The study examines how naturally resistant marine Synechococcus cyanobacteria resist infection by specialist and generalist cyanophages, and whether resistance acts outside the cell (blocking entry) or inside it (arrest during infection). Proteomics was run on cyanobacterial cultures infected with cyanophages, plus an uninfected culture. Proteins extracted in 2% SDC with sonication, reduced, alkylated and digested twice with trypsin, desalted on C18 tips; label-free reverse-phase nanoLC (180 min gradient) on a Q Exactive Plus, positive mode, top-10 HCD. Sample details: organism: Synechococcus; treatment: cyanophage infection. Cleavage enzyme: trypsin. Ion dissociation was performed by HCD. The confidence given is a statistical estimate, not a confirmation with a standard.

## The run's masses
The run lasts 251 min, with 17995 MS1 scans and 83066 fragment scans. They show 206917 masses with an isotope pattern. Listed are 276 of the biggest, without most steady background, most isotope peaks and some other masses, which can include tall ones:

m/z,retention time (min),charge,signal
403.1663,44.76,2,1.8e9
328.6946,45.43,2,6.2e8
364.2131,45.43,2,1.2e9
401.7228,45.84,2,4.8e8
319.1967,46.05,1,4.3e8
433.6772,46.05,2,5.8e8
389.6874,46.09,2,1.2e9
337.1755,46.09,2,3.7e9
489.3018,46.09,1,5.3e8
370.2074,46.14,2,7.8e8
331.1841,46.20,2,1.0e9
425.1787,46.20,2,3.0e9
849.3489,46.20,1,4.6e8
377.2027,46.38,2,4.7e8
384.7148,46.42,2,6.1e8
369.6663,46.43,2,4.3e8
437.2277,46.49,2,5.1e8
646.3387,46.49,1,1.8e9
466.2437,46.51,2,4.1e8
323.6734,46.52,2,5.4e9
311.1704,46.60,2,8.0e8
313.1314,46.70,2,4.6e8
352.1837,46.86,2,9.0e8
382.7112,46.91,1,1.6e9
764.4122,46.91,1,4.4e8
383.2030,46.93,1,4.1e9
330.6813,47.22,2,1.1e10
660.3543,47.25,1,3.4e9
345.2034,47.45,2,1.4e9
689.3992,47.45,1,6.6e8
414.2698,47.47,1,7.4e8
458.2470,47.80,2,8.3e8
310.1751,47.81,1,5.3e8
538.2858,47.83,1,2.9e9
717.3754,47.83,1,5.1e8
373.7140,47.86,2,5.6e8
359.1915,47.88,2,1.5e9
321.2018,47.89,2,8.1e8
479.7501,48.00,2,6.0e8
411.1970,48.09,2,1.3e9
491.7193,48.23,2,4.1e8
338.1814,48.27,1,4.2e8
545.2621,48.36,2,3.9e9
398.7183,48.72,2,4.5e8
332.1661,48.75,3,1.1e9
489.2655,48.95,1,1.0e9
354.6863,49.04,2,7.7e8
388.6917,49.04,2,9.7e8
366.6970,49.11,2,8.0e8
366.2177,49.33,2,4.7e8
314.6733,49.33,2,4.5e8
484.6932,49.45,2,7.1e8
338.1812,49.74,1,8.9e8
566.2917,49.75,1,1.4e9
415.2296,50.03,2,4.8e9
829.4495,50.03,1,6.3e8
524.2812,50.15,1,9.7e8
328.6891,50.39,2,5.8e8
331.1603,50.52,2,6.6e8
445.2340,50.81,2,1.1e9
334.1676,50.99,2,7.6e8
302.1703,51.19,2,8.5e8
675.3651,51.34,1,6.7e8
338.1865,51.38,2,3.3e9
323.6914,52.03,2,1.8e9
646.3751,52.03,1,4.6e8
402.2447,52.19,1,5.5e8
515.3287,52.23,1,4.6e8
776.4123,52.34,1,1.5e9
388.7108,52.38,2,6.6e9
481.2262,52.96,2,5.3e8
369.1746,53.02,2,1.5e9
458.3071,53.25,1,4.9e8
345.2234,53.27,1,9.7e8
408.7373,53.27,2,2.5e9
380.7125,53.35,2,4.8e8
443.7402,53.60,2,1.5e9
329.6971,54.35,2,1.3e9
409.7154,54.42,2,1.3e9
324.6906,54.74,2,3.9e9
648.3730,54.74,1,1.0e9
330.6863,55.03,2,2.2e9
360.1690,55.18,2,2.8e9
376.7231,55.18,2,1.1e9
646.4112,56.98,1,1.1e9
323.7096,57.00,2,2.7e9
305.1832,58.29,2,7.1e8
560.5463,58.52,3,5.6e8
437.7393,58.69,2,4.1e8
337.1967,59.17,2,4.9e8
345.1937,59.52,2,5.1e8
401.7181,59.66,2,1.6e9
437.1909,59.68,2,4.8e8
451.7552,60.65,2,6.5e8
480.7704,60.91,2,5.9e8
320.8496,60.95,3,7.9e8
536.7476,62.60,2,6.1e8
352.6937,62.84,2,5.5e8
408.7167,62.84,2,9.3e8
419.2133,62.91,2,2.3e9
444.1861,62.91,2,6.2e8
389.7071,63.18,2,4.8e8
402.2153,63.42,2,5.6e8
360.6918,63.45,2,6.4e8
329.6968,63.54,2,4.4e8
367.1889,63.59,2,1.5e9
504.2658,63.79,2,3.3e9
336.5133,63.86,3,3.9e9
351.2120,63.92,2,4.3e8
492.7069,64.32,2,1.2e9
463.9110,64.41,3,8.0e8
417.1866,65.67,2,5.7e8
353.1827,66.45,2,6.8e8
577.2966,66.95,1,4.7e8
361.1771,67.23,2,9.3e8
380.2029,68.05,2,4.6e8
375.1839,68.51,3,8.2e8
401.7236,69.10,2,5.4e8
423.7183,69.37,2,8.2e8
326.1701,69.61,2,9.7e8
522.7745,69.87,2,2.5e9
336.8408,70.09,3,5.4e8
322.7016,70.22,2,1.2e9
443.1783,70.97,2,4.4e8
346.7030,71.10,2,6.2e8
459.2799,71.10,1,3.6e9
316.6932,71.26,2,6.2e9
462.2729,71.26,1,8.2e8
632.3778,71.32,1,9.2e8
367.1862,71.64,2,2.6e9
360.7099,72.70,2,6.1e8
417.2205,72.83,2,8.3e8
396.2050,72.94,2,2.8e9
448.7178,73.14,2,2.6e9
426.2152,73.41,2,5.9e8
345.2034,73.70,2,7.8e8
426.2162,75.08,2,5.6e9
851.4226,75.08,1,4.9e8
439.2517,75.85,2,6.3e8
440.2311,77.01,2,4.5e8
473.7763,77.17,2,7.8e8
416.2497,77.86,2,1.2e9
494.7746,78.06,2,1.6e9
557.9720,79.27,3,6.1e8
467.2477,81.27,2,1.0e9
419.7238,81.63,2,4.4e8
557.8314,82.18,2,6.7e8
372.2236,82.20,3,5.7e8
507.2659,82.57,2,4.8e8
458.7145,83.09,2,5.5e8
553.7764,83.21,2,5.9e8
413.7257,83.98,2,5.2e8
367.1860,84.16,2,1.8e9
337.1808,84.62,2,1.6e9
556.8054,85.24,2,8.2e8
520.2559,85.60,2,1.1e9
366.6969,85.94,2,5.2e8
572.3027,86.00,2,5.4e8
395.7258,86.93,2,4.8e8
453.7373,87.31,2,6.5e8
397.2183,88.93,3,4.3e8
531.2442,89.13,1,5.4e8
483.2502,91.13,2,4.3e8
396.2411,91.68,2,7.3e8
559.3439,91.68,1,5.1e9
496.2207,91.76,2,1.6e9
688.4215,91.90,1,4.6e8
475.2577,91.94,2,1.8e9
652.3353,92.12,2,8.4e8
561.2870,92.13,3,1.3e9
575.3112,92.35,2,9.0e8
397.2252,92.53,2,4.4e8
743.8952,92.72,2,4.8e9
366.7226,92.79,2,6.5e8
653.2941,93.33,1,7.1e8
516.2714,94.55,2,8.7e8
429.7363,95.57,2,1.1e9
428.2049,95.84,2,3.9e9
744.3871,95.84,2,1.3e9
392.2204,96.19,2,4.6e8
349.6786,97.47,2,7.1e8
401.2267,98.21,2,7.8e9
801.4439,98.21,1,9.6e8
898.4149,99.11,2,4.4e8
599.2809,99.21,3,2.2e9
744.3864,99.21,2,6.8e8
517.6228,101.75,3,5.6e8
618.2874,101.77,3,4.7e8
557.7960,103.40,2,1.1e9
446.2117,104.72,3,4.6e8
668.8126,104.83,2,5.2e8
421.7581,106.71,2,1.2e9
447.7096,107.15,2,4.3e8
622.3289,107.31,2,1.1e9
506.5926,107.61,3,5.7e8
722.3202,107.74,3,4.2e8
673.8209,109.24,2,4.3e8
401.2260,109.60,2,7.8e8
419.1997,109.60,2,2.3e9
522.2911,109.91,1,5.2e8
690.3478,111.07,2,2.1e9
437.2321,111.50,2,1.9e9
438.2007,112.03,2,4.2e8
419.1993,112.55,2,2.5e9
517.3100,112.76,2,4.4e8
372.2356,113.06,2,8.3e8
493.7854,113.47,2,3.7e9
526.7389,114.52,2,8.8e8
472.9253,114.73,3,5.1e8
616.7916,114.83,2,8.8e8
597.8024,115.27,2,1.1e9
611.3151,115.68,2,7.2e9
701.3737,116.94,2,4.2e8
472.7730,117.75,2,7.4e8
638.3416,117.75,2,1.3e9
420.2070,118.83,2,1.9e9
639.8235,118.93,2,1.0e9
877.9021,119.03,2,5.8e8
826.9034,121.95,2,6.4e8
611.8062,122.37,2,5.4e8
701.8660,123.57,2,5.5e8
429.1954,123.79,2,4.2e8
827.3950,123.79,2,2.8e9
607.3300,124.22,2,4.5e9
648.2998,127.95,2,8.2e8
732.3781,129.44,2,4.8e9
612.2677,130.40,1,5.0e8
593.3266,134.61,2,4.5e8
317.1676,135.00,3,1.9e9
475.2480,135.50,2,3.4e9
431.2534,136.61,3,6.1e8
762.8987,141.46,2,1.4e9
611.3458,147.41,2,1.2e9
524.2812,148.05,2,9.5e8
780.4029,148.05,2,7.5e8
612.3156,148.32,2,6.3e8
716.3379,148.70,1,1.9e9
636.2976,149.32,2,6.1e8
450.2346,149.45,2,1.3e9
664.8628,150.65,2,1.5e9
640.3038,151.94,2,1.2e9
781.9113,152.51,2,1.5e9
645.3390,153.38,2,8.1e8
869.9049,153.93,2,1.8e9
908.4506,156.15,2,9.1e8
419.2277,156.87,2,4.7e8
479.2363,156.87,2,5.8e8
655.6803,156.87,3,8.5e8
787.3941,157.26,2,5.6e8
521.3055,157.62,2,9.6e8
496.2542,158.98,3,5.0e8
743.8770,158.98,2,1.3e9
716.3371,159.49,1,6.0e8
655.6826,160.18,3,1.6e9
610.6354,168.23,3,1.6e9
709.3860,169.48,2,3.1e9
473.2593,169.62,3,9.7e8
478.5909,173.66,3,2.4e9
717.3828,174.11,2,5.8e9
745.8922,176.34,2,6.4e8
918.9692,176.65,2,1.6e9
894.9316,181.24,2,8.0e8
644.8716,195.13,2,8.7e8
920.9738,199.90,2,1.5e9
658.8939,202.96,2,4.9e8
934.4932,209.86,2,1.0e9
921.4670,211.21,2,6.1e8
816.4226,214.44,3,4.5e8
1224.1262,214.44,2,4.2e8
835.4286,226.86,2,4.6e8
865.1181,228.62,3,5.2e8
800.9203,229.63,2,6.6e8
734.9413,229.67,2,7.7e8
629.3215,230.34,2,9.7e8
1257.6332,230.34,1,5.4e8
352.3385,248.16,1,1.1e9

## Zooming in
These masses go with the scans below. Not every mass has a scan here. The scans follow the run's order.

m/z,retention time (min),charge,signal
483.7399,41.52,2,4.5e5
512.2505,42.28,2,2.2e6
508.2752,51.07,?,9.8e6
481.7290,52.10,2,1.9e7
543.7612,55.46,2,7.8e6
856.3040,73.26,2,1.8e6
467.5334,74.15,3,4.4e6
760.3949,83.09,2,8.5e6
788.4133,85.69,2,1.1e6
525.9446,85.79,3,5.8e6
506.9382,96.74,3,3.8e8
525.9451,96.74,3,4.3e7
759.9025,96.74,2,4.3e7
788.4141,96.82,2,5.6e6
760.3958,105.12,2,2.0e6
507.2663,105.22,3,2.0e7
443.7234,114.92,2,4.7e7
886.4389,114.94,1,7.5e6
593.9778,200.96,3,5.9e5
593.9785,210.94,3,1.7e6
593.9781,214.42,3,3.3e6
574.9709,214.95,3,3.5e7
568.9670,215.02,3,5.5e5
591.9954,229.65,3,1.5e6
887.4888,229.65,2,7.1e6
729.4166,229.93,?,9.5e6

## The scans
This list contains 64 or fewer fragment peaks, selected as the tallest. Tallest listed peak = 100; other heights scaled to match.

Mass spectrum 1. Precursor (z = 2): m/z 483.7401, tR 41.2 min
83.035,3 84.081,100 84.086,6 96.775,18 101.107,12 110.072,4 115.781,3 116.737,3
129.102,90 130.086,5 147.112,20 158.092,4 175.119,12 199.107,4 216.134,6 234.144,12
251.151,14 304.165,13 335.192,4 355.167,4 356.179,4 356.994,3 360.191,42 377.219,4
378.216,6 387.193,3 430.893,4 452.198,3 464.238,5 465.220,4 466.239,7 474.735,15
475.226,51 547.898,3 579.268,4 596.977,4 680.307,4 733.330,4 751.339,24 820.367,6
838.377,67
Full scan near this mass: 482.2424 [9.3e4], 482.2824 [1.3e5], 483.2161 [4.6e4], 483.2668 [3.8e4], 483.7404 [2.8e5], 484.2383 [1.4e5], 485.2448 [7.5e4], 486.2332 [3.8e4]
Top candidate: KSATDETSK, 99%
Ions assigned:
m/z 147.112: y(1)
m/z 234.144: y(2)
m/z 335.192: y(3)
m/z 464.238: y(4)
m/z 680.307: y(6)
m/z 751.339: y(7)
m/z 838.377: y(8)
m/z 216.134: b(2)
m/z 733.330: b(7)
m/z 820.367: b(8)
m/z 129.102: y(1)-18
m/z 130.086: y(1)-17
m/z 199.107: b(2)-17
m/z 101.107: a(1)
m/z 474.735: p-18^2
m/z 475.226: p-17^2
m/z 84.081: K-17 immonium

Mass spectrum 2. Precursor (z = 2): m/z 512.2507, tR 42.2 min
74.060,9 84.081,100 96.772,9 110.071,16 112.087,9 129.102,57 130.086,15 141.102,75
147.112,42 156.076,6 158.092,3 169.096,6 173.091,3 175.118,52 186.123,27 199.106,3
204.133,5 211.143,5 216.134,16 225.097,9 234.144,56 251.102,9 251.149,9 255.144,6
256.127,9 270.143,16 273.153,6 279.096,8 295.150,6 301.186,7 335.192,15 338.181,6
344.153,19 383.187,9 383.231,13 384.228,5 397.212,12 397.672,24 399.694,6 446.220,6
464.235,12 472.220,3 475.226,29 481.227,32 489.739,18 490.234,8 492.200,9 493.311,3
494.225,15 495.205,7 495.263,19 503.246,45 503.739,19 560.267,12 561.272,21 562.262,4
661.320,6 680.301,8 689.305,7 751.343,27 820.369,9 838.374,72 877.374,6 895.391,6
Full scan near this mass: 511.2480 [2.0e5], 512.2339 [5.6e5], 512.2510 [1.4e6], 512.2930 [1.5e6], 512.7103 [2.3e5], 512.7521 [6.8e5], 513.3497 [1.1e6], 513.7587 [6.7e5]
Against scan 1, the neutral mass is about 57.02 Da heavier. Recurring here: that scan's y(1), y(2), y(3), y(4), y(6), y(7) and y(8). Shifted by that mass: scan 1's b(2) to 273.153, b(8) to 877.374.
Top candidate: K[Carbamidomethyl]SATDETSK, 55% / [Carbamidomethyl]-KSATDETSK, 35%
The doubt is over which residue is modified.
Ions assigned for the leading candidate:
m/z 147.112: y(1)
m/z 234.144: y(2)
m/z 335.192: y(3)
m/z 464.235: y(4)
m/z 680.301: y(6)
m/z 751.343: y(7)
m/z 838.374: y(8)
m/z 273.153: b(2)
m/z 560.267: b(5)
m/z 689.305: b(6)
m/z 877.374: b(8)
m/z 129.102: y(1)-18
m/z 130.086: y(1)-17
m/z 216.134: y(2)-18
m/z 446.220: y(4)-18
m/z 820.369: y(8)-18
m/z 255.144: b(2)-18
m/z 256.127: b(2)-17
m/z 503.246: p-18^2
m/z 503.739: p-17^2
m/z 74.060: T immonium
m/z 84.081: K-17 immonium

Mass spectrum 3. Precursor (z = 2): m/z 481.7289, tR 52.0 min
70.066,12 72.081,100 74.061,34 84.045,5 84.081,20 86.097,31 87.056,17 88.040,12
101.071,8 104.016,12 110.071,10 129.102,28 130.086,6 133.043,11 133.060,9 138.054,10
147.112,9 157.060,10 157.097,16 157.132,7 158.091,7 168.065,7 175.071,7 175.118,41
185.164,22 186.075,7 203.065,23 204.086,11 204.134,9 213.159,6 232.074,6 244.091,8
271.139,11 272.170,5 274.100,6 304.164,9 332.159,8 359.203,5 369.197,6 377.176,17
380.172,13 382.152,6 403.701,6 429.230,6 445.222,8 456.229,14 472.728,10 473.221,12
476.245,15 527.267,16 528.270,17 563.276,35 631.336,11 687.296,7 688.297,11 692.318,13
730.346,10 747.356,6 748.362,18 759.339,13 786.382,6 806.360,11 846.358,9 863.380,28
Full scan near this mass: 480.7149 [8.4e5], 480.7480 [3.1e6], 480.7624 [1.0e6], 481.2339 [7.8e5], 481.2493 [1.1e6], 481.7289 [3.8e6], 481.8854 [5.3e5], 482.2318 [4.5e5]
Top candidate: VGNESVSDR, 99%
Ions assigned:
m/z 175.118: y(1)
m/z 377.176: y(3)
m/z 476.245: y(4)
m/z 563.276: y(5)
m/z 692.318: y(6)
m/z 806.360: y(7)
m/z 863.380: y(8)
m/z 157.097: b(2)
m/z 271.139: b(3)
m/z 158.091: y(1)-17
m/z 846.358: y(8)-17
m/z 129.102: a(2)
m/z 472.728: p-18^2
m/z 72.081: V immonium
m/z 84.045: E-18 immonium
m/z 87.056: N immonium
m/z 88.040: D immonium

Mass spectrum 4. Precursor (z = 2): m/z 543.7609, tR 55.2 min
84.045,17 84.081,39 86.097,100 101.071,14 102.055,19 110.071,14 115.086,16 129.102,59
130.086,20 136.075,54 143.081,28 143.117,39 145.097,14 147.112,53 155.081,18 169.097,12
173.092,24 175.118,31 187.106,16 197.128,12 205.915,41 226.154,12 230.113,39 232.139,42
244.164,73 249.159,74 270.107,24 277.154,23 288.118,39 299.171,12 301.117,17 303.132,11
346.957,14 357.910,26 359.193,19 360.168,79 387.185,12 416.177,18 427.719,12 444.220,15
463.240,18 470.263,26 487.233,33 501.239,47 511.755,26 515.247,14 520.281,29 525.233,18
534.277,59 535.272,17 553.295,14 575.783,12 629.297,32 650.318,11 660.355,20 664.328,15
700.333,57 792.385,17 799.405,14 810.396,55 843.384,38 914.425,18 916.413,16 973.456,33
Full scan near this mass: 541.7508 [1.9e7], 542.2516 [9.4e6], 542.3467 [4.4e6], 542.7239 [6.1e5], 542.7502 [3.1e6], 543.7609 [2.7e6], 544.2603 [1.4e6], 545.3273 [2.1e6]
Top candidate: ATDVAQGPN[Deamidated]GR, 99%
Ions assigned:
m/z 175.118: y(1)
m/z 232.139: y(2)
m/z 444.220: y(4)
m/z 501.239: y(5)
m/z 629.297: y(6)
m/z 700.333: y(7)
m/z 799.405: y(8)
m/z 914.425: y(9)
m/z 173.092: b(2)
m/z 288.118: b(3)
m/z 387.185: b(4)
m/z 155.081: b(2)-18
m/z 270.107: b(3)-18
m/z 145.097: a(2)
m/z 359.193: a(4)
m/z 299.171: int(VAQ)
m/z 84.045: Q-17 immonium
m/z 101.071: Q immonium

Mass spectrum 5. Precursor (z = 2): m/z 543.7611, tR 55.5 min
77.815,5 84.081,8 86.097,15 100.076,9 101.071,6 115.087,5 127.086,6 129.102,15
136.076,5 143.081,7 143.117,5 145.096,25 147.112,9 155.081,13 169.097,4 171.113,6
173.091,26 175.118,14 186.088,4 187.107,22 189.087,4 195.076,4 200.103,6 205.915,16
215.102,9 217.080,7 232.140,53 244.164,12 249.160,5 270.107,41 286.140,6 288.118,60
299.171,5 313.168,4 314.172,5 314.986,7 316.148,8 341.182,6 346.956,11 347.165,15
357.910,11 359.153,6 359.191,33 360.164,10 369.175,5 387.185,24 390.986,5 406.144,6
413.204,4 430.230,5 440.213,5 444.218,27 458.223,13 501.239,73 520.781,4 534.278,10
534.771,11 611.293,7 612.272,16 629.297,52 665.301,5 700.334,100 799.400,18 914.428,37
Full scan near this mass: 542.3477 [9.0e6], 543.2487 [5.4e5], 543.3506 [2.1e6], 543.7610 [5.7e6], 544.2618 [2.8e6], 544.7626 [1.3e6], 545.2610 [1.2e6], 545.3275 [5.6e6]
Same precursor as scan 4 and at about the same time. Shared peaks include scan 4's y(1), y(2), y(4), y(5), y(6), y(7), y(8) and y(9).
Top candidate: ATDVAQGPN[Deamidated]GR, 99%
Ions assigned:
m/z 175.118: y(1)
m/z 232.140: y(2)
m/z 347.165: y(3)
m/z 444.218: y(4)
m/z 501.239: y(5)
m/z 629.297: y(6)
m/z 700.334: y(7)
m/z 799.400: y(8)
m/z 914.428: y(9)
m/z 173.091: b(2)
m/z 288.118: b(3)
m/z 387.185: b(4)
m/z 458.223: b(5)
m/z 612.272: y(6)-17
m/z 155.081: b(2)-18
m/z 270.107: b(3)-18
m/z 369.175: b(4)-18
m/z 440.213: b(5)-18
m/z 145.096: a(2)
m/z 359.191: a(4)
m/z 430.230: a(5)
m/z 143.117: int(VA-28)
m/z 171.113: int(VA)
m/z 186.088: int(QG)
m/z 187.107: int(DV-28)
m/z 189.087: int(TD-28)
m/z 200.103: int(AQ)
m/z 215.102: int(DV)
m/z 217.080: int(TD)
m/z 286.140: int(DVA)
m/z 299.171: int(VAQ)
m/z 316.148: int(TDV)
m/z 101.071: Q immonium

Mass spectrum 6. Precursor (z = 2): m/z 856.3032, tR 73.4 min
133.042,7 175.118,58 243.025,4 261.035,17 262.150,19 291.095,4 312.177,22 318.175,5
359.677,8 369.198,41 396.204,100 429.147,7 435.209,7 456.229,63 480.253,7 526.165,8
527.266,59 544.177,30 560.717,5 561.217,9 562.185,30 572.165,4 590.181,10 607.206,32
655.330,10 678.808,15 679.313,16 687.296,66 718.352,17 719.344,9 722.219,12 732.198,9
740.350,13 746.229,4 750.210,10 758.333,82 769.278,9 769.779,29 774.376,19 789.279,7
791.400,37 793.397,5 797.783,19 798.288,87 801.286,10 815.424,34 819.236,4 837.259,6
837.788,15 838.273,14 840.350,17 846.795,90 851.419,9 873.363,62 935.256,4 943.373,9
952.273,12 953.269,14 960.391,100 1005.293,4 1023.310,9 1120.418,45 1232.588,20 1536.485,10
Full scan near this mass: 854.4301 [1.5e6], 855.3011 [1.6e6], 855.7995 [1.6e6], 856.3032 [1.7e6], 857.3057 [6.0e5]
Top candidate: unknown

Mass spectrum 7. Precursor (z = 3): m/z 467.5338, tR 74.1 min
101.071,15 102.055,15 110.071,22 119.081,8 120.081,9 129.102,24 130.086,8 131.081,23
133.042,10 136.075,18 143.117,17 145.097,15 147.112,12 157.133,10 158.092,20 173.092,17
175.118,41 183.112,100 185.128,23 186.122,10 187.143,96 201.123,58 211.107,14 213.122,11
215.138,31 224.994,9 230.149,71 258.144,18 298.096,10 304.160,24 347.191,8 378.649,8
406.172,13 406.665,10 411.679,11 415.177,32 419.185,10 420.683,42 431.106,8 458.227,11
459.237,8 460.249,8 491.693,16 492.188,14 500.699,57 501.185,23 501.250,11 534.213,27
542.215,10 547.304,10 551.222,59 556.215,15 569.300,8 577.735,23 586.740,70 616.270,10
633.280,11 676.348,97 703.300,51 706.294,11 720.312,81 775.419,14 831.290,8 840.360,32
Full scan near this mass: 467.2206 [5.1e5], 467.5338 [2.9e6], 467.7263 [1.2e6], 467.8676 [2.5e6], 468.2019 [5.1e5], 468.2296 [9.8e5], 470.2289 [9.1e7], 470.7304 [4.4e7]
Top candidate: EVATC[Carbamidomethyl]HSDYYR, 99%
Ions assigned:
m/z 175.118: y(1)
m/z 616.270: y(4)
m/z 703.300: y(5)
m/z 840.360: y(6)
m/z 420.683: y(6)^2
m/z 500.699: y(7)^2
m/z 551.222: y(8)^2
m/z 586.740: y(9)^2
m/z 158.092: y(1)-17
m/z 411.679: y(6)-18^2
m/z 491.693: y(7)-18^2
m/z 492.188: y(7)-17^2
m/z 542.215: y(8)-18^2
m/z 577.735: y(9)-18^2
m/z 211.107: b(2)-18
m/z 102.055: a(1)
m/z 201.123: a(2)
m/z 110.071: H immonium
m/z 133.042: C(cam) immonium
m/z 136.075: Y immonium

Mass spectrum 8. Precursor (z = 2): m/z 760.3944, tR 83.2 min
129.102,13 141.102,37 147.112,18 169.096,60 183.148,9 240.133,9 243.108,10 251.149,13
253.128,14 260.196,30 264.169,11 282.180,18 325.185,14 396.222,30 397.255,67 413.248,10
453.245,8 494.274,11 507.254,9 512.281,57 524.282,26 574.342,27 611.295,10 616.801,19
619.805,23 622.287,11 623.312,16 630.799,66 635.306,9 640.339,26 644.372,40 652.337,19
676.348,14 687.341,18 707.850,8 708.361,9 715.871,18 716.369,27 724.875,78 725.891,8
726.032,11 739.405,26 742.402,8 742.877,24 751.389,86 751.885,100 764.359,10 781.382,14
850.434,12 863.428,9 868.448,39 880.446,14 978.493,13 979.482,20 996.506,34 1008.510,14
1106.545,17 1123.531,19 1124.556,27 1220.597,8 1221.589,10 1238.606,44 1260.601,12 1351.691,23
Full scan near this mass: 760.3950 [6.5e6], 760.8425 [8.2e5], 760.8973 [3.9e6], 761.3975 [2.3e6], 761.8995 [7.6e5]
Top candidate: APLNQQEVQN[Deamidated]HIK, 99%
Ions assigned:
m/z 147.112: y(1)
m/z 260.196: y(2)
m/z 397.255: y(3)
m/z 512.281: y(4)
m/z 640.339: y(5)
m/z 739.405: y(6)
m/z 868.448: y(7)
m/z 996.506: y(8)
m/z 1124.556: y(9)
m/z 1238.606: y(10)
m/z 619.805: y(10)^2
m/z 1351.691: y(11)
m/z 676.348: y(11)^2
m/z 724.875: y(12)^2
m/z 169.096: b(2)
m/z 282.180: b(3)
m/z 396.222: b(4)
m/z 524.282: b(5)
m/z 652.337: b(6)
m/z 781.382: b(7)
m/z 880.446: b(8)
m/z 1008.510: b(9)
m/z 1123.531: b(10)
m/z 1260.601: b(11)
m/z 630.799: b(11)^2
m/z 687.341: b(12)^2
m/z 129.102: y(1)-18
m/z 623.312: y(5)-17
m/z 850.434: y(7)-18
m/z 978.493: y(8)-18
m/z 979.482: y(8)-17
m/z 1106.545: y(9)-18
m/z 1220.597: y(10)-18
m/z 1221.589: y(10)-17
m/z 611.295: y(10)-17^2
m/z 715.871: y(12)-18^2
m/z 716.369: y(12)-17^2
m/z 264.169: b(3)-18
m/z 507.254: b(5)-17
m/z 635.306: b(6)-17
m/z 764.359: b(7)-17
m/z 863.428: b(8)-17
m/z 622.287: b(11)-17^2
m/z 141.102: a(2)
m/z 751.389: p-18^2
m/z 751.885: p-17^2
m/z 243.108: int(NQ)
m/z 251.149: int(HI)
m/z 325.185: int(PLN)
m/z 453.245: int(PLNQ)

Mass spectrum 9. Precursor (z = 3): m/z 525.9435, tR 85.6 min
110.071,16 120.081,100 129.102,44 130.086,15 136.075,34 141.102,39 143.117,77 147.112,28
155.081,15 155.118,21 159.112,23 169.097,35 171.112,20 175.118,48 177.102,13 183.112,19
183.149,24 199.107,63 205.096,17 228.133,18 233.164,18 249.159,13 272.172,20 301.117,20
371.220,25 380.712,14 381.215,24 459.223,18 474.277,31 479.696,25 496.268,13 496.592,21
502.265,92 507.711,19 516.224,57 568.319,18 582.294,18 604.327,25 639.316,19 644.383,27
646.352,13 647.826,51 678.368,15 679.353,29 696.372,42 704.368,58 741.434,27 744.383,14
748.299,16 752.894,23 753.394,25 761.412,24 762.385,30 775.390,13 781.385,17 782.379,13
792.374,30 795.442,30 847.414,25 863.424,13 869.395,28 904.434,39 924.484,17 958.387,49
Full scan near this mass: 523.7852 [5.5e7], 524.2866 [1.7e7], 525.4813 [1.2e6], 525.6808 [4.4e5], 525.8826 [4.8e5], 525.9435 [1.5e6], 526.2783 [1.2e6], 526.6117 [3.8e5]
Compared with scan 8, this peptide measures about 56.03 Da heavier. Recurring here: that scan's b(2), b(7) and y(1). Moved by the same mass, divided by the ion's charge: that scan's y(4) to 568.319, y(5) to 696.372, y(6) to 795.442, y(7) to 924.484, y(10)^2 to 647.826.
Top candidate: APLNQQEVQNH[Carbamidomethyl]IK, 70% / other, 30%
Ions assigned:
m/z 147.112: y(1)
m/z 568.319: y(4)
m/z 696.372: y(5)
m/z 795.442: y(6)
m/z 924.484: y(7)
m/z 647.826: y(10)^2
m/z 704.368: y(11)^2
m/z 752.894: y(12)^2
m/z 502.265: y(12)^3
m/z 169.097: b(2)
m/z 781.385: b(7)
m/z 129.102: y(1)-18
m/z 130.086: y(1)-17
m/z 679.353: y(5)-17
m/z 582.294: y(9)-17^2
m/z 639.316: y(10)-17^2
m/z 744.383: y(12)-17^2
m/z 863.424: b(8)-17
m/z 141.102: a(2)
m/z 110.071: H immonium
m/z 753.394: y(12)^2 iso1

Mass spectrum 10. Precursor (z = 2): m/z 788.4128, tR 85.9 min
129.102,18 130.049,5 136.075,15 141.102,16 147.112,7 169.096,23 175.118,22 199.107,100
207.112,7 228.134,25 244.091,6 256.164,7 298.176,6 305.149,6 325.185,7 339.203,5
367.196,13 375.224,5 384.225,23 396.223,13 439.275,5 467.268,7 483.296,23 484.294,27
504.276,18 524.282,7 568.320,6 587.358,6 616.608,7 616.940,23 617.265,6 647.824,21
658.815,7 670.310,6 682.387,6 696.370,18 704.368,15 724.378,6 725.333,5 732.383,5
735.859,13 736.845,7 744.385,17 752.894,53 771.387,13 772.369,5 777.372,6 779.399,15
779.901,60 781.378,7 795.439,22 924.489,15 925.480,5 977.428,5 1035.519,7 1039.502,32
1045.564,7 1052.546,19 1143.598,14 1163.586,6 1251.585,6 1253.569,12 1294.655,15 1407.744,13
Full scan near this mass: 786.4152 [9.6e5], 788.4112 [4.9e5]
Relative to scan 8, the neutral mass is about 56.04 Da heavier. The peaks in common include that scan's b(2), b(4), b(5), b(7) and y(1). Shifted by that mass, divided by the ion's charge: that scan's b(11)^2 to 658.815, y(4) to 568.320, y(5) to 696.370, y(6) to 795.439, y(7) to 924.489.
Top candidate: APLNQQEVQNH[Carbamidomethyl]IK, 70% / other, 30%
Ions assigned:
m/z 147.112: y(1)
m/z 568.320: y(4)
m/z 696.370: y(5)
m/z 795.439: y(6)
m/z 924.489: y(7)
m/z 1052.546: y(8)
m/z 1294.655: y(10)
m/z 647.824: y(10)^2
m/z 1407.744: y(11)
m/z 704.368: y(11)^2
m/z 752.894: y(12)^2
m/z 169.096: b(2)
m/z 396.223: b(4)
m/z 524.282: b(5)
m/z 781.378: b(7)
m/z 658.815: b(11)^2
m/z 129.102: y(1)-18
m/z 1035.519: y(8)-17
m/z 1163.586: y(9)-17
m/z 744.385: y(12)-17^2
m/z 141.102: a(2)
m/z 779.399: p-18^2
m/z 779.901: p-17^2
m/z 228.134: int(LN)
m/z 325.185: int(PLN)

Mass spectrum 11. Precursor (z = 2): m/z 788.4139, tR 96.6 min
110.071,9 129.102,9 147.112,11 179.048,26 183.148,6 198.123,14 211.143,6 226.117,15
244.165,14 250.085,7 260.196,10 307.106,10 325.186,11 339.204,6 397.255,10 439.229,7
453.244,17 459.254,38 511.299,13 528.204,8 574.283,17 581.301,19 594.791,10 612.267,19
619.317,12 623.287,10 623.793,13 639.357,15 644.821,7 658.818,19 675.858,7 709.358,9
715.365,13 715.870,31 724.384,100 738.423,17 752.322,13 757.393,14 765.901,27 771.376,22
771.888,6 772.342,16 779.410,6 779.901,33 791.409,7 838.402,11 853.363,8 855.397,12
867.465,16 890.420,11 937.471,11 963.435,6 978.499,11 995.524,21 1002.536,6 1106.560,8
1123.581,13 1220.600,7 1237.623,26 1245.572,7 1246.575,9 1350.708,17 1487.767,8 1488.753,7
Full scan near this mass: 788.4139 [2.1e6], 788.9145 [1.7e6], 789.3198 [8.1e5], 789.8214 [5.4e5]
Against scan 8, this peptide measures about 56.04 Da heavier. Shared peaks include that scan's y(1), y(2) and y(3). Shifted by that mass, divided by the ion's charge: that scan's b(11)^2 to 658.818, b(12)^2 to 715.365.
Top candidate: [Carbamidomethyl]-APLNQQEVQNHIK, 90%
Ions assigned:
m/z 147.112: y(1)
m/z 260.196: y(2)
m/z 397.255: y(3)
m/z 511.299: y(4)
m/z 639.357: y(5)
m/z 738.423: y(6)
m/z 867.465: y(7)
m/z 995.524: y(8)
m/z 1123.581: y(9)
m/z 1237.623: y(10)
m/z 619.317: y(10)^2
m/z 1350.708: y(11)
m/z 675.858: y(11)^2
m/z 724.384: y(12)^2
m/z 226.117: b(2)
m/z 339.204: b(3)
m/z 453.244: b(4)
m/z 581.301: b(5)
m/z 709.358: b(6)
m/z 838.402: b(7)
m/z 937.471: b(8)
m/z 658.818: b(11)^2
m/z 715.365: b(12)^2
m/z 129.102: y(1)-18
m/z 978.499: y(8)-17
m/z 1106.560: y(9)-17
m/z 1220.600: y(10)-17
m/z 715.870: y(12)-17^2
m/z 198.123: a(2)
m/z 779.410: p-18^2
m/z 779.901: p-17^2
m/z 183.148: int(PL-28)
m/z 211.143: int(PL)
m/z 325.186: int(PLN)
m/z 110.071: H immonium

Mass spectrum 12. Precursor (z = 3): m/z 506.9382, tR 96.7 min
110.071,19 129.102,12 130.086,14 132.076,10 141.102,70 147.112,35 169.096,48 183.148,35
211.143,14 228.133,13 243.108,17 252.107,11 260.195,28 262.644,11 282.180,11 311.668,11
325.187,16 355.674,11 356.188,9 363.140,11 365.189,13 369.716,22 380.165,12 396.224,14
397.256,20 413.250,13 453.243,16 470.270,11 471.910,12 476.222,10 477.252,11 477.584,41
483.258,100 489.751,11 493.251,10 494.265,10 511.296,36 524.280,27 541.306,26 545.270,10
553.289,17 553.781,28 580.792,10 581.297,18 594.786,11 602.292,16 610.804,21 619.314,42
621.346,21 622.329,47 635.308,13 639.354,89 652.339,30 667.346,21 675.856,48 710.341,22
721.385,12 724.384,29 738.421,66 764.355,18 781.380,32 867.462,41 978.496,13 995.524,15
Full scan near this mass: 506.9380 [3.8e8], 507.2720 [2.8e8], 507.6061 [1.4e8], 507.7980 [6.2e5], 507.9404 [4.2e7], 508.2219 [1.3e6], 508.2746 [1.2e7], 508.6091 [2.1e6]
Relative to scan 11, this peptide measures about 57.02 Da lighter. The peaks in common include scan 11's y(4), y(5), y(6), y(7), y(8), y(10)^2, y(11)^2 and y(12)^2. Shifted by that mass: scan 11's b(2) to 169.096, b(3) to 282.180, b(4) to 396.224, b(5) to 524.280, b(6) to 652.339.
Top candidate: APLNQQEVQNHIK, 99%
Ions assigned:
m/z 147.112: y(1)
m/z 260.195: y(2)
m/z 397.256: y(3)
m/z 511.296: y(4)
m/z 639.354: y(5)
m/z 738.421: y(6)
m/z 369.716: y(6)^2
m/z 867.462: y(7)
m/z 995.524: y(8)
m/z 619.314: y(10)^2
m/z 675.856: y(11)^2
m/z 724.384: y(12)^2
m/z 483.258: y(12)^3
m/z 169.096: b(2)
m/z 282.180: b(3)
m/z 396.224: b(4)
m/z 524.280: b(5)
m/z 652.339: b(6)
m/z 781.380: b(7)
m/z 129.102: y(1)-18
m/z 130.086: y(1)-17
m/z 494.265: y(4)-17
m/z 622.329: y(5)-17
m/z 311.668: y(5)-17^2
m/z 978.496: y(8)-17
m/z 489.751: y(8)-17^2
m/z 553.289: y(9)-18^2
m/z 553.781: y(9)-17^2
m/z 610.804: y(10)-17^2
m/z 667.346: y(11)-17^2
m/z 635.308: b(6)-17
m/z 764.355: b(7)-17
m/z 141.102: a(2)
m/z 183.148: int(PL-28)
m/z 211.143: int(PL)
m/z 228.133: int(LN)
m/z 243.108: int(NQ)
m/z 252.107: int(NH)
m/z 325.187: int(PLN)
m/z 356.188: int(LNQ)
m/z 365.189: int(NHI)
m/z 380.165: int(QNH)
m/z 453.243: int(PLNQ)
m/z 493.251: int(QNHI)
m/z 581.297: int(PLNQQ)
m/z 710.341: int(PLNQQE)
m/z 110.071: H immonium

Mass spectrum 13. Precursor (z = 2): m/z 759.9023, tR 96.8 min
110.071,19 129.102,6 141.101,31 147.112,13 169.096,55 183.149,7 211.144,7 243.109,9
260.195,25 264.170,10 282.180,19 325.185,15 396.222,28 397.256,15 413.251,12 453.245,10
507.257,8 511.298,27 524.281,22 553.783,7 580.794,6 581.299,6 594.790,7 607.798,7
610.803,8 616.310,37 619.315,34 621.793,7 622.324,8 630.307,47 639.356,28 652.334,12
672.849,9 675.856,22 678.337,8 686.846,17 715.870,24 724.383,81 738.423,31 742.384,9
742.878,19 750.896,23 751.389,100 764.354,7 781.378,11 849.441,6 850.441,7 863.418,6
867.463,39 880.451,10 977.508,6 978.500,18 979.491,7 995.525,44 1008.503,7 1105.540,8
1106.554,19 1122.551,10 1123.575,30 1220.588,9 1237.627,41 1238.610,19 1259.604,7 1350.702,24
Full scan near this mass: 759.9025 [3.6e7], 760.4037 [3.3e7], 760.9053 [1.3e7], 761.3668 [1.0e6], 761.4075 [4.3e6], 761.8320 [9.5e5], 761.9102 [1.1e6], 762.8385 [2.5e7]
The same neutral mass as scan 12, at another charge and at about the same time. The peaks in common include that scan's y(4), y(5), y(6), y(7), y(8), y(10)^2, y(11)^2 and y(12)^2.
Top candidate: APLNQQEVQNHIK, 99%
Ions assigned:
m/z 147.112: y(1)
m/z 260.195: y(2)
m/z 397.256: y(3)
m/z 511.298: y(4)
m/z 639.356: y(5)
m/z 738.423: y(6)
m/z 867.463: y(7)
m/z 995.525: y(8)
m/z 1123.575: y(9)
m/z 1237.627: y(10)
m/z 619.315: y(10)^2
m/z 1350.702: y(11)
m/z 675.856: y(11)^2
m/z 724.383: y(12)^2
m/z 169.096: b(2)
m/z 282.180: b(3)
m/z 396.222: b(4)
m/z 524.281: b(5)
m/z 652.334: b(6)
m/z 781.378: b(7)
m/z 880.451: b(8)
m/z 1008.503: b(9)
m/z 1122.551: b(10)
m/z 1259.604: b(11)
m/z 630.307: b(11)^2
m/z 686.846: b(12)^2
m/z 129.102: y(1)-18
m/z 622.324: y(5)-17
m/z 849.441: y(7)-18
m/z 850.441: y(7)-17
m/z 977.508: y(8)-18
m/z 978.500: y(8)-17
m/z 1106.554: y(9)-17
m/z 553.783: y(9)-17^2
m/z 1220.588: y(10)-17
m/z 610.803: y(10)-17^2
m/z 715.870: y(12)-17^2
m/z 264.170: b(3)-18
m/z 507.257: b(5)-17
m/z 764.354: b(7)-17
m/z 863.418: b(8)-17
m/z 621.793: b(11)-17^2
m/z 678.337: b(12)-17^2
m/z 141.101: a(2)
m/z 750.896: p-18^2
m/z 751.389: p-17^2
m/z 183.149: int(PL-28)
m/z 211.144: int(PL)
m/z 243.109: int(NQ)
m/z 325.185: int(PLN)
m/z 453.245: int(PLNQ)
m/z 581.299: int(PLNQQ)
m/z 110.071: H immonium

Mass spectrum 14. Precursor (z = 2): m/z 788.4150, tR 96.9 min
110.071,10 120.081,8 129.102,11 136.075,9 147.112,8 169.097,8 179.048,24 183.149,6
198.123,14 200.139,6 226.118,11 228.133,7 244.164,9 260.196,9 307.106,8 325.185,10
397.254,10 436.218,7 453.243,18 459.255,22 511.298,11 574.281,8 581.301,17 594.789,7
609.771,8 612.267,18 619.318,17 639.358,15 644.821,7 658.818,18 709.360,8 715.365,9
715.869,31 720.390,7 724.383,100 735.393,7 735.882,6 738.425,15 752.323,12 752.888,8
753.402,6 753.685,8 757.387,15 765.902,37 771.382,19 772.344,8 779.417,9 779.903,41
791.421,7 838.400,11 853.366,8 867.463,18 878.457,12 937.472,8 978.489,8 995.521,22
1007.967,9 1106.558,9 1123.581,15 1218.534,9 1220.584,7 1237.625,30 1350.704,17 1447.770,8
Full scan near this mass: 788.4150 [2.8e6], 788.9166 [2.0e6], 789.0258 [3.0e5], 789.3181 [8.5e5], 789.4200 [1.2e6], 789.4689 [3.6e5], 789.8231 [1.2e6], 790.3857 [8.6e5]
The same precursor as scan 11 and at about the same time. Shared peaks include scan 11's y(6), y(7), y(8), y(9), y(10), y(10)^2, y(11) and y(12)^2.
Top candidate: [Carbamidomethyl]-APLNQQEVQNHIK, 90%
Ions assigned:
m/z 147.112: y(1)
m/z 260.196: y(2)
m/z 397.254: y(3)
m/z 511.298: y(4)
m/z 639.358: y(5)
m/z 738.425: y(6)
m/z 867.463: y(7)
m/z 995.521: y(8)
m/z 1123.581: y(9)
m/z 1237.625: y(10)
m/z 619.318: y(10)^2
m/z 1350.704: y(11)
m/z 1447.770: y(12)
m/z 724.383: y(12)^2
m/z 226.118: b(2)
m/z 453.243: b(4)
m/z 581.301: b(5)
m/z 709.360: b(6)
m/z 838.400: b(7)
m/z 937.472: b(8)
m/z 658.818: b(11)^2
m/z 715.365: b(12)^2
m/z 129.102: y(1)-18
m/z 978.489: y(8)-17
m/z 1106.558: y(9)-17
m/z 715.869: y(12)-17^2
m/z 436.218: b(4)-17
m/z 198.123: a(2)
m/z 779.903: p-17^2
m/z 200.139: int(LN-28)
m/z 228.133: int(LN)
m/z 325.185: int(PLN)
m/z 110.071: H immonium

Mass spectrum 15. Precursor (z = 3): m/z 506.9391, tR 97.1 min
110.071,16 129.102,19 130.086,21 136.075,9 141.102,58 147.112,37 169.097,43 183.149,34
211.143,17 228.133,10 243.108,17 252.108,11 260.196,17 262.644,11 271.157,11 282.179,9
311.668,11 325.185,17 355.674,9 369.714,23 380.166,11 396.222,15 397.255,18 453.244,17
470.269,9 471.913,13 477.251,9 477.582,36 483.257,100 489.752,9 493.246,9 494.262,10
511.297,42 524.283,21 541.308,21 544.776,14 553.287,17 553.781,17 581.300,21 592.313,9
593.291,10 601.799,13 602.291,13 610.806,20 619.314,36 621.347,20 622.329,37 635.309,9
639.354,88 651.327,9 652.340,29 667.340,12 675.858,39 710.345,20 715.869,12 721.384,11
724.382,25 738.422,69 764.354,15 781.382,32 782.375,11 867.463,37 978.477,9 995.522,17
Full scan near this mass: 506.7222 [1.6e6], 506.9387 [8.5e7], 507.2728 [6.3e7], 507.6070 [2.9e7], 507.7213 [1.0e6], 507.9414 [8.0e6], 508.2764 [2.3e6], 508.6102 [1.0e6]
The same precursor as scan 12 and at about the same time. The peaks in common include scan 12's y(6), y(6)^2, y(7), y(8), y(10)^2, y(11)^2, y(12)^2 and y(12)^3.
Top candidate: APLNQQEVQNHIK, 99%
Ions assigned:
m/z 147.112: y(1)
m/z 260.196: y(2)
m/z 397.255: y(3)
m/z 511.297: y(4)
m/z 639.354: y(5)
m/z 738.422: y(6)
m/z 369.714: y(6)^2
m/z 867.463: y(7)
m/z 995.522: y(8)
m/z 619.314: y(10)^2
m/z 675.858: y(11)^2
m/z 724.382: y(12)^2
m/z 483.257: y(12)^3
m/z 169.097: b(2)
m/z 282.179: b(3)
m/z 396.222: b(4)
m/z 524.283: b(5)
m/z 652.340: b(6)
m/z 781.382: b(7)
m/z 129.102: y(1)-18
m/z 130.086: y(1)-17
m/z 622.329: y(5)-17
m/z 311.668: y(5)-17^2
m/z 489.752: y(8)-17^2
m/z 553.287: y(9)-18^2
m/z 553.781: y(9)-17^2
m/z 610.806: y(10)-17^2
m/z 667.340: y(11)-17^2
m/z 715.869: y(12)-17^2
m/z 635.309: b(6)-17
m/z 764.354: b(7)-17
m/z 141.102: a(2)
m/z 183.149: int(PL-28)
m/z 211.143: int(PL)
m/z 228.133: int(LN)
m/z 243.108: int(NQ)
m/z 252.108: int(NH)
m/z 325.185: int(PLN)
m/z 380.166: int(QNH)
m/z 453.244: int(PLNQ)
m/z 493.246: int(QNHI)
m/z 581.300: int(PLNQQ)
m/z 710.345: int(PLNQQE)
m/z 110.071: H immonium

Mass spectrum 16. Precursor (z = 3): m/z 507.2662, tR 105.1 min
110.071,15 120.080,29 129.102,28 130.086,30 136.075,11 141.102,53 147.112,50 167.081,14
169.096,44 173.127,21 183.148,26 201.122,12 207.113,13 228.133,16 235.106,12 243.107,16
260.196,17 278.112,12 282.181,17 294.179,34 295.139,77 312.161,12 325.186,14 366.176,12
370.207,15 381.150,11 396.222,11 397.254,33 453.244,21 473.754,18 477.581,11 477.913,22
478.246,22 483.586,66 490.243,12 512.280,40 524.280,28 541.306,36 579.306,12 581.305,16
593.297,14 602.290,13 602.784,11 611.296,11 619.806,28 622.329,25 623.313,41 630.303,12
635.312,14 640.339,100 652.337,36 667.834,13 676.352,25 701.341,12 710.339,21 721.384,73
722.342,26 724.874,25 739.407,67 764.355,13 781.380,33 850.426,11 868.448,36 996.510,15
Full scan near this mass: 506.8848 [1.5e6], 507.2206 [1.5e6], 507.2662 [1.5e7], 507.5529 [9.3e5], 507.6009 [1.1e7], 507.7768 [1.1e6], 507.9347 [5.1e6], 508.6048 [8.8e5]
Same neutral mass as scan 8, in a different charge state, but 22 min later. Shared peaks include scan 8's y(4), y(5), y(6), y(7), y(8), y(10)^2, y(11)^2 and y(12)^2.
Top candidate: APLNQQEVQN[Deamidated]HIK, 99%
Ions assigned:
m/z 147.112: y(1)
m/z 260.196: y(2)
m/z 397.254: y(3)
m/z 512.280: y(4)
m/z 640.339: y(5)
m/z 739.407: y(6)
m/z 370.207: y(6)^2
m/z 868.448: y(7)
m/z 996.510: y(8)
m/z 619.806: y(10)^2
m/z 676.352: y(11)^2
m/z 724.874: y(12)^2
m/z 483.586: y(12)^3
m/z 169.096: b(2)
m/z 282.181: b(3)
m/z 396.222: b(4)
m/z 524.280: b(5)
m/z 652.337: b(6)
m/z 781.380: b(7)
m/z 129.102: y(1)-18
m/z 130.086: y(1)-17
m/z 623.313: y(5)-17
m/z 312.161: y(5)-17^2
m/z 490.243: y(8)-17^2
m/z 611.296: y(10)-17^2
m/z 667.834: y(11)-17^2
m/z 635.312: b(6)-17
m/z 764.355: b(7)-17
m/z 141.102: a(2)
m/z 228.133: int(LN)
m/z 243.107: int(NQ)
m/z 325.186: int(PLN)
m/z 366.176: int(N[Deamidated]HI)
m/z 381.150: int(QN[Deamidated]H)
m/z 453.244: int(PLNQ)
m/z 581.305: int(PLNQQ)
m/z 710.339: int(PLNQQE)
m/z 110.071: H immonium

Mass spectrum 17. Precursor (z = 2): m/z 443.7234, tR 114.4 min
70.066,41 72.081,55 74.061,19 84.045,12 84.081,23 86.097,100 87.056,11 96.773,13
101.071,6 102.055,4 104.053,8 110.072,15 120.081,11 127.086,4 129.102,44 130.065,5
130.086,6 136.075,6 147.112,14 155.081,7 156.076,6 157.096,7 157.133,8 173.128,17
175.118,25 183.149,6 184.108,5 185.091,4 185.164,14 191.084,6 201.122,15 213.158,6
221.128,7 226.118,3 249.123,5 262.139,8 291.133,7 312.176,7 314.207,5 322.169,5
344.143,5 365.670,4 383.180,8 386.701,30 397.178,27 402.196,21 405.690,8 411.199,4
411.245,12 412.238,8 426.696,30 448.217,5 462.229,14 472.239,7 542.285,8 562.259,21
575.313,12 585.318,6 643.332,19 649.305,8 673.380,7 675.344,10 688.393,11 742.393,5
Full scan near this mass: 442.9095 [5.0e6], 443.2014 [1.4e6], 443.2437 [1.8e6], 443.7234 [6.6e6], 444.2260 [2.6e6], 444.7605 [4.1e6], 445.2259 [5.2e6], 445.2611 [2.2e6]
Top candidate: NPLNWDK, 99%
Ions assigned:
m/z 147.112: y(1)
m/z 262.139: y(2)
m/z 448.217: y(3)
m/z 562.259: y(4)
m/z 675.344: y(5)
m/z 386.701: y(6)^2
m/z 129.102: y(1)-18
m/z 130.086: y(1)-17
m/z 87.056: a(1)
m/z 184.108: a(2)
m/z 70.066: P immonium
m/z 84.081: K-17 immonium
m/z 86.097: L/I immonium

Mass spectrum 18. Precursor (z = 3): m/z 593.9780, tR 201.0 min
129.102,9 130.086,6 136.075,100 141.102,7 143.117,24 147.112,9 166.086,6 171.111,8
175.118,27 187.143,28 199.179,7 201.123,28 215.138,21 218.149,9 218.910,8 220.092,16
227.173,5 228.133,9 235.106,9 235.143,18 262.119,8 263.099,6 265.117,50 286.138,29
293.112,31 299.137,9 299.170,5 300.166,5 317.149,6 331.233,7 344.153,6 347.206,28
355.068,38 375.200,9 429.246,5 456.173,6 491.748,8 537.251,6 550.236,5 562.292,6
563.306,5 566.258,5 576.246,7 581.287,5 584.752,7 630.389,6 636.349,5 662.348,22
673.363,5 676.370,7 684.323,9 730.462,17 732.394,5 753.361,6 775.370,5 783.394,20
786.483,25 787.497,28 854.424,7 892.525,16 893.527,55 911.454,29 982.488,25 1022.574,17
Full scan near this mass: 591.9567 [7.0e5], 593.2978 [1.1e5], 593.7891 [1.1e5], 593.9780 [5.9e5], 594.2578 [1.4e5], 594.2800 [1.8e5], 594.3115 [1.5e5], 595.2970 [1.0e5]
Top candidate: AGNTLLDIAGAVEDH[Carbamidomethyl]VK, 25% / AGNTLLDIAGAVE[Carbamidomethyl]DHVK, 5% / AGNTLLDIAGAVED[Carbamidomethyl]HVK, 5% / other, 65%
The doubt is over which residue is modified.
Ions assigned for the leading candidate:
m/z 147.112: y(1)
m/z 684.323: y(5)
m/z 783.394: y(6)
m/z 854.424: y(7)
m/z 911.454: y(8)
m/z 982.488: y(9)
m/z 491.748: y(9)^2
m/z 662.348: y(12)^2
m/z 344.153: b(4)
m/z 129.102: y(1)-18
m/z 130.086: y(1)-17

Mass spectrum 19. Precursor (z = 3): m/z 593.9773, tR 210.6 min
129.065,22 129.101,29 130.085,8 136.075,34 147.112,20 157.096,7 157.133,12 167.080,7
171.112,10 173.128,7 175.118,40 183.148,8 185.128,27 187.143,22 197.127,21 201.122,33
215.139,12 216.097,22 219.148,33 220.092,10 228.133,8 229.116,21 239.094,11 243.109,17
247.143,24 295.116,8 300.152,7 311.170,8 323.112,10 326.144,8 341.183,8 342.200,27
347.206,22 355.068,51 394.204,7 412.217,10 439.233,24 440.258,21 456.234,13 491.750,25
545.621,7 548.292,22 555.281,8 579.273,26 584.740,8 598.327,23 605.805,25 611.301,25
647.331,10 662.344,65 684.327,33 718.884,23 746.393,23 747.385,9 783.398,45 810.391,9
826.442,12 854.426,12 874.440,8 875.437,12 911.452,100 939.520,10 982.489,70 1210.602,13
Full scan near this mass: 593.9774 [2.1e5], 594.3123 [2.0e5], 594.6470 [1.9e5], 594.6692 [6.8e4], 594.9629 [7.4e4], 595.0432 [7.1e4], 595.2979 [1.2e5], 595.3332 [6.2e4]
Top candidate: AGNTLLDIAGAVEDH[Carbamidomethyl]VK, 70% / other, 30%
Ions assigned:
m/z 147.112: y(1)
m/z 440.258: y(3)
m/z 555.281: y(4)
m/z 684.327: y(5)
m/z 783.398: y(6)
m/z 854.426: y(7)
m/z 911.452: y(8)
m/z 456.234: y(8)^2
m/z 982.489: y(9)
m/z 491.750: y(9)^2
m/z 548.292: y(10)^2
m/z 1210.602: y(11)
m/z 605.805: y(11)^2
m/z 662.344: y(12)^2
m/z 718.884: y(13)^2
m/z 826.442: y(15)^2
m/z 129.065: b(2)
m/z 243.109: b(3)
m/z 129.101: y(1)-18
m/z 130.085: y(1)-17
m/z 326.144: b(4)-18
m/z 439.233: b(5)-18
m/z 157.133: int(IA-28)
m/z 171.112: int(AV)
m/z 185.128: int(IA)
m/z 187.143: int(TL-28)
m/z 197.127: int(TL-18)
m/z 201.122: int(LD-28)
m/z 215.139: int(TL)
m/z 216.097: int(NT)
m/z 228.133: int(GAV)
m/z 229.116: int(LD)
m/z 300.152: int(DIA)
m/z 342.200: int(LLD)

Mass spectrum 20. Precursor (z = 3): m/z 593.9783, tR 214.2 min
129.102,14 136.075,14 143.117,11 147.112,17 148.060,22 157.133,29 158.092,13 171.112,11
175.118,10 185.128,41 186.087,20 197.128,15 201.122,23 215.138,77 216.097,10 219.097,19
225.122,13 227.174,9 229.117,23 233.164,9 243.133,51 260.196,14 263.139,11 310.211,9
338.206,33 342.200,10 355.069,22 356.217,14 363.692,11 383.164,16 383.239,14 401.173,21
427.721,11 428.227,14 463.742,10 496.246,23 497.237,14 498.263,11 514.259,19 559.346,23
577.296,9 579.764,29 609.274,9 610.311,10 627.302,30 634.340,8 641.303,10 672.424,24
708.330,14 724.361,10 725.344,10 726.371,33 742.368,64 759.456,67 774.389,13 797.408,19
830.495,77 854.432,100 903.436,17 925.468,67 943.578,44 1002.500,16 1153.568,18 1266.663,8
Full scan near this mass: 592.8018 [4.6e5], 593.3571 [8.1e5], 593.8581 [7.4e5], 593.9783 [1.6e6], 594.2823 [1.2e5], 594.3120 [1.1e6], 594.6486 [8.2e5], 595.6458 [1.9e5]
Top candidate: [Carbamidomethyl]-AGNTLLDIAGAVEDHVK, 65% / other, 35%
Ions assigned:
m/z 147.112: y(1)
m/z 383.239: y(3)
m/z 498.263: y(4)
m/z 627.302: y(5)
m/z 726.371: y(6)
m/z 363.692: y(6)^2
m/z 797.408: y(7)
m/z 854.432: y(8)
m/z 427.721: y(8)^2
m/z 925.468: y(9)
m/z 1153.568: y(11)
m/z 577.296: y(11)^2
m/z 1266.663: y(12)
m/z 186.087: b(2)
m/z 401.173: b(4)
m/z 514.259: b(5)
m/z 742.368: b(7)
m/z 129.102: y(1)-18
m/z 383.164: b(4)-18
m/z 496.246: b(5)-18
m/z 497.237: b(5)-17
m/z 610.311: b(6)-17
m/z 724.361: b(7)-18
m/z 725.344: b(7)-17
m/z 158.092: a(2)
m/z 342.200: int(LLD)

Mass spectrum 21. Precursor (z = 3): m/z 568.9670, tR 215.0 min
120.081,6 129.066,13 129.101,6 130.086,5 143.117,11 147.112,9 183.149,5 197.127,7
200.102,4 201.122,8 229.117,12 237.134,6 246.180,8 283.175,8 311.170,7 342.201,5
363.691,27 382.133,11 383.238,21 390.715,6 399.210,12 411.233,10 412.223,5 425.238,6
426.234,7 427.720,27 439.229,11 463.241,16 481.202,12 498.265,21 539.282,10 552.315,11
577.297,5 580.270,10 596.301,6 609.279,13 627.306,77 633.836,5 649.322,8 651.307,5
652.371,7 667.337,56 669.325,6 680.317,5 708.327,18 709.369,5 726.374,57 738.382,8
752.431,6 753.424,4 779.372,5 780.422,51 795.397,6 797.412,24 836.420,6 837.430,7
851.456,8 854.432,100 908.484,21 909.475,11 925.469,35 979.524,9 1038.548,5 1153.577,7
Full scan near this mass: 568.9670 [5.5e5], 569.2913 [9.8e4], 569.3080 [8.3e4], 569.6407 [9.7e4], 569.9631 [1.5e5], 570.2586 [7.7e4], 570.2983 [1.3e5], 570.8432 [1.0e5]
Top candidate: AGNT[Dehydrated]LLDIAGAVEDHVK, 85% / other, 15%
Ions assigned:
m/z 147.112: y(1)
m/z 246.180: y(2)
m/z 383.238: y(3)
m/z 498.265: y(4)
m/z 627.306: y(5)
m/z 726.374: y(6)
m/z 363.691: y(6)^2
m/z 797.412: y(7)
m/z 399.210: y(7)^2
m/z 854.432: y(8)
m/z 427.720: y(8)^2
m/z 925.469: y(9)
m/z 463.241: y(9)^2
m/z 1038.548: y(10)
m/z 1153.577: y(11)
m/z 577.297: y(11)^2
m/z 633.836: y(12)^2
m/z 129.066: b(2)
m/z 439.229: b(5)
m/z 552.315: b(6)
m/z 667.337: b(7)
m/z 780.422: b(8)
m/z 851.456: b(9)
m/z 908.484: b(10)
m/z 979.524: b(11)
m/z 129.101: y(1)-18
m/z 130.086: y(1)-17
m/z 836.420: y(8)-18
m/z 649.322: b(7)-18
m/z 411.233: a(5)
m/z 752.431: a(8)
m/z 197.127: int(T[Dehydrated]L)
m/z 200.102: int(AGA)
m/z 201.122: int(LD-28)
m/z 229.117: int(LD)
m/z 237.134: int(HV)
m/z 311.170: int(NT[Dehydrated]L)
m/z 342.201: int(LLD)
m/z 382.133: int(EDH)
m/z 425.238: int(T[Dehydrated]LLD)
m/z 481.202: int(VEDH)

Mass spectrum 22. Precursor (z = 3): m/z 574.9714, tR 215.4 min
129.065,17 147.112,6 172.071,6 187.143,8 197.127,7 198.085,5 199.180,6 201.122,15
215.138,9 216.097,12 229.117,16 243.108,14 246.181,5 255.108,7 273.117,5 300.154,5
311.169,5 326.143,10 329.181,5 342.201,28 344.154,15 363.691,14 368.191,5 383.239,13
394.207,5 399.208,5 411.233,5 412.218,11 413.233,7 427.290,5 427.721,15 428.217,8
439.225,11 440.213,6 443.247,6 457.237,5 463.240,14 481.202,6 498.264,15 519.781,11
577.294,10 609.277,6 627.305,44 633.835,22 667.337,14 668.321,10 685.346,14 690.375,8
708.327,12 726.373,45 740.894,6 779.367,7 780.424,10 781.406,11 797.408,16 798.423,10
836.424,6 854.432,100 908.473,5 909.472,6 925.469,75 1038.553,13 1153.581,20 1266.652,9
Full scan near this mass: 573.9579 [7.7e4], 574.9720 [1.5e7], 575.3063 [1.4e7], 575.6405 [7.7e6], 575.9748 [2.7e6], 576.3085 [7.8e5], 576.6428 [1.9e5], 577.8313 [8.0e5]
Relative to scan 21, this peptide measures about 18.01 Da heavier. Recurring here: that scan's y(8), y(8)^2, y(9), y(9)^2, y(10), y(11), y(11)^2 and y(12)^2. Moved by the same mass: that scan's b(5) to 457.237, b(7) to 685.346, b(8) to 798.423.
Top candidate: AGNTLLDIAGAVEDHVK, 99%
Ions assigned:
m/z 147.112: y(1)
m/z 246.181: y(2)
m/z 383.239: y(3)
m/z 498.264: y(4)
m/z 627.305: y(5)
m/z 726.373: y(6)
m/z 363.691: y(6)^2
m/z 797.408: y(7)
m/z 399.208: y(7)^2
m/z 854.432: y(8)
m/z 427.721: y(8)^2
m/z 925.469: y(9)
m/z 463.240: y(9)^2
m/z 1038.553: y(10)
m/z 519.781: y(10)^2
m/z 1153.581: y(11)
m/z 577.294: y(11)^2
m/z 1266.652: y(12)
m/z 633.835: y(12)^2
m/z 690.375: y(13)^2
m/z 740.894: y(14)^2
m/z 129.065: b(2)
m/z 243.108: b(3)
m/z 344.154: b(4)
m/z 457.237: b(5)
m/z 685.346: b(7)
m/z 798.423: b(8)
m/z 836.424: y(8)-18
m/z 326.143: b(4)-18
m/z 439.225: b(5)-18
m/z 440.213: b(5)-17
m/z 667.337: b(7)-18
m/z 668.321: b(7)-17
m/z 780.424: b(8)-18
m/z 781.406: b(8)-17
m/z 908.473: b(10)-18
m/z 909.472: b(10)-17
m/z 172.071: int(GN)
m/z 187.143: int(TL-28)
m/z 197.127: int(TL-18)
m/z 198.085: int(NT-18)
m/z 201.122: int(LD-28)
m/z 215.138: int(TL)
m/z 216.097: int(NT)
m/z 229.117: int(LD)
m/z 255.108: int(GNT-18)
m/z 273.117: int(GNT)
m/z 300.154: int(DIA)
m/z 311.169: int(NTL-18)
m/z 329.181: int(NTL)
m/z 342.201: int(LLD)
m/z 443.247: int(TLLD)
m/z 481.202: int(VEDH)

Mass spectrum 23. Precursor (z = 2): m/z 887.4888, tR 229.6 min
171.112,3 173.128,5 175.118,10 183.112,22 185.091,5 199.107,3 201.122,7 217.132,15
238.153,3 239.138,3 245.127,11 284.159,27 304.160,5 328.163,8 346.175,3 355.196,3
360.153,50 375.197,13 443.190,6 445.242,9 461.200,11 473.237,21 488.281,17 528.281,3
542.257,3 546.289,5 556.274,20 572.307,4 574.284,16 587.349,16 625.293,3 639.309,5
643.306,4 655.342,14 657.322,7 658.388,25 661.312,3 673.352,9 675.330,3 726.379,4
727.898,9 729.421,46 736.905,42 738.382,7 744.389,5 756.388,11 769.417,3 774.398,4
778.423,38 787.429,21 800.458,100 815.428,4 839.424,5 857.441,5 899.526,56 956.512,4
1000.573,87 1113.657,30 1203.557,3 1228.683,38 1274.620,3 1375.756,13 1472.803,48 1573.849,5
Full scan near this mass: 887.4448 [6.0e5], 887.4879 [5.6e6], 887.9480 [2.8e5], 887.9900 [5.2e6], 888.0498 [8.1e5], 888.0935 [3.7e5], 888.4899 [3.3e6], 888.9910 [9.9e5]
Top candidate: VTTPFDLTVAAAVLAER, 99%
Ions assigned:
m/z 175.118: y(1)
m/z 304.160: y(2)
m/z 375.197: y(3)
m/z 488.281: y(4)
m/z 587.349: y(5)
m/z 658.388: y(6)
m/z 729.421: y(7)
m/z 800.458: y(8)
m/z 899.526: y(9)
m/z 1000.573: y(10)
m/z 1113.657: y(11)
m/z 1228.683: y(12)
m/z 1375.756: y(13)
m/z 1472.803: y(14)
m/z 736.905: y(14)^2
m/z 1573.849: y(15)
m/z 787.429: y(15)^2
m/z 201.122: b(2)
m/z 546.289: b(5)
m/z 661.312: b(6)
m/z 774.398: b(7)
m/z 727.898: y(14)-18^2
m/z 778.423: y(15)-18^2
m/z 183.112: b(2)-18
m/z 284.159: b(3)-18
m/z 528.281: b(5)-18
m/z 643.306: b(6)-18
m/z 756.388: b(7)-18
m/z 857.441: b(8)-18
m/z 956.512: b(9)-18
m/z 173.128: a(2)
m/z 171.112: int(VA)
m/z 199.107: int(TP)
m/z 217.132: int(PF-28)
m/z 245.127: int(PF)
m/z 328.163: int(TPF-18)
m/z 346.175: int(TPF)
m/z 360.153: int(PFD)
m/z 461.200: int(TPFD)
m/z 473.237: int(PFDL)
m/z 574.284: int(PFDLT)
m/z 673.352: int(PFDLTV)

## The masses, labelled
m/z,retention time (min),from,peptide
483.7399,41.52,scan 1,KSATDETSK
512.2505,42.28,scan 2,K[Carbamidomethyl]SATDETSK (site uncertain)
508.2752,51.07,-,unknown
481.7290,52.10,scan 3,VGNESVSDR
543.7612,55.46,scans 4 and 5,ATDVAQGPN[Deamidated]GR
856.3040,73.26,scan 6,unknown
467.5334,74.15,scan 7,EVATC[Carbamidomethyl]HSDYYR
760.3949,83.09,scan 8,APLNQQEVQN[Deamidated]HIK
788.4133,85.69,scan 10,APLNQQEVQNH[Carbamidomethyl]IK (uncertain)
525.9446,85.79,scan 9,APLNQQEVQNH[Carbamidomethyl]IK (uncertain)
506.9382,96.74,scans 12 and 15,APLNQQEVQNHIK
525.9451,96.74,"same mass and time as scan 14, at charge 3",[Carbamidomethyl]-APLNQQEVQNHIK
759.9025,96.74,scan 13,APLNQQEVQNHIK
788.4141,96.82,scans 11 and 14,[Carbamidomethyl]-APLNQQEVQNHIK
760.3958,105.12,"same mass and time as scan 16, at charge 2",APLNQQEVQN[Deamidated]HIK
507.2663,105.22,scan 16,APLNQQEVQN[Deamidated]HIK
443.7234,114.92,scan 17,NPLNWDK
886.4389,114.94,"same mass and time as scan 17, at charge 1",NPLNWDK
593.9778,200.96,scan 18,AGNTLLDIAGAVEDH[Carbamidomethyl]VK (only a guess)
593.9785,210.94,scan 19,AGNTLLDIAGAVEDH[Carbamidomethyl]VK (uncertain)
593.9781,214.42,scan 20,[Carbamidomethyl]-AGNTLLDIAGAVEDHVK (uncertain)
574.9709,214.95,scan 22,AGNTLLDIAGAVEDHVK
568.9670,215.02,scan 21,AGNT[Dehydrated]LLDIAGAVEDHVK
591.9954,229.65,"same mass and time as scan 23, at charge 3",VTTPFDLTVAAAVLAER
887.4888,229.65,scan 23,VTTPFDLTVAAAVLAER
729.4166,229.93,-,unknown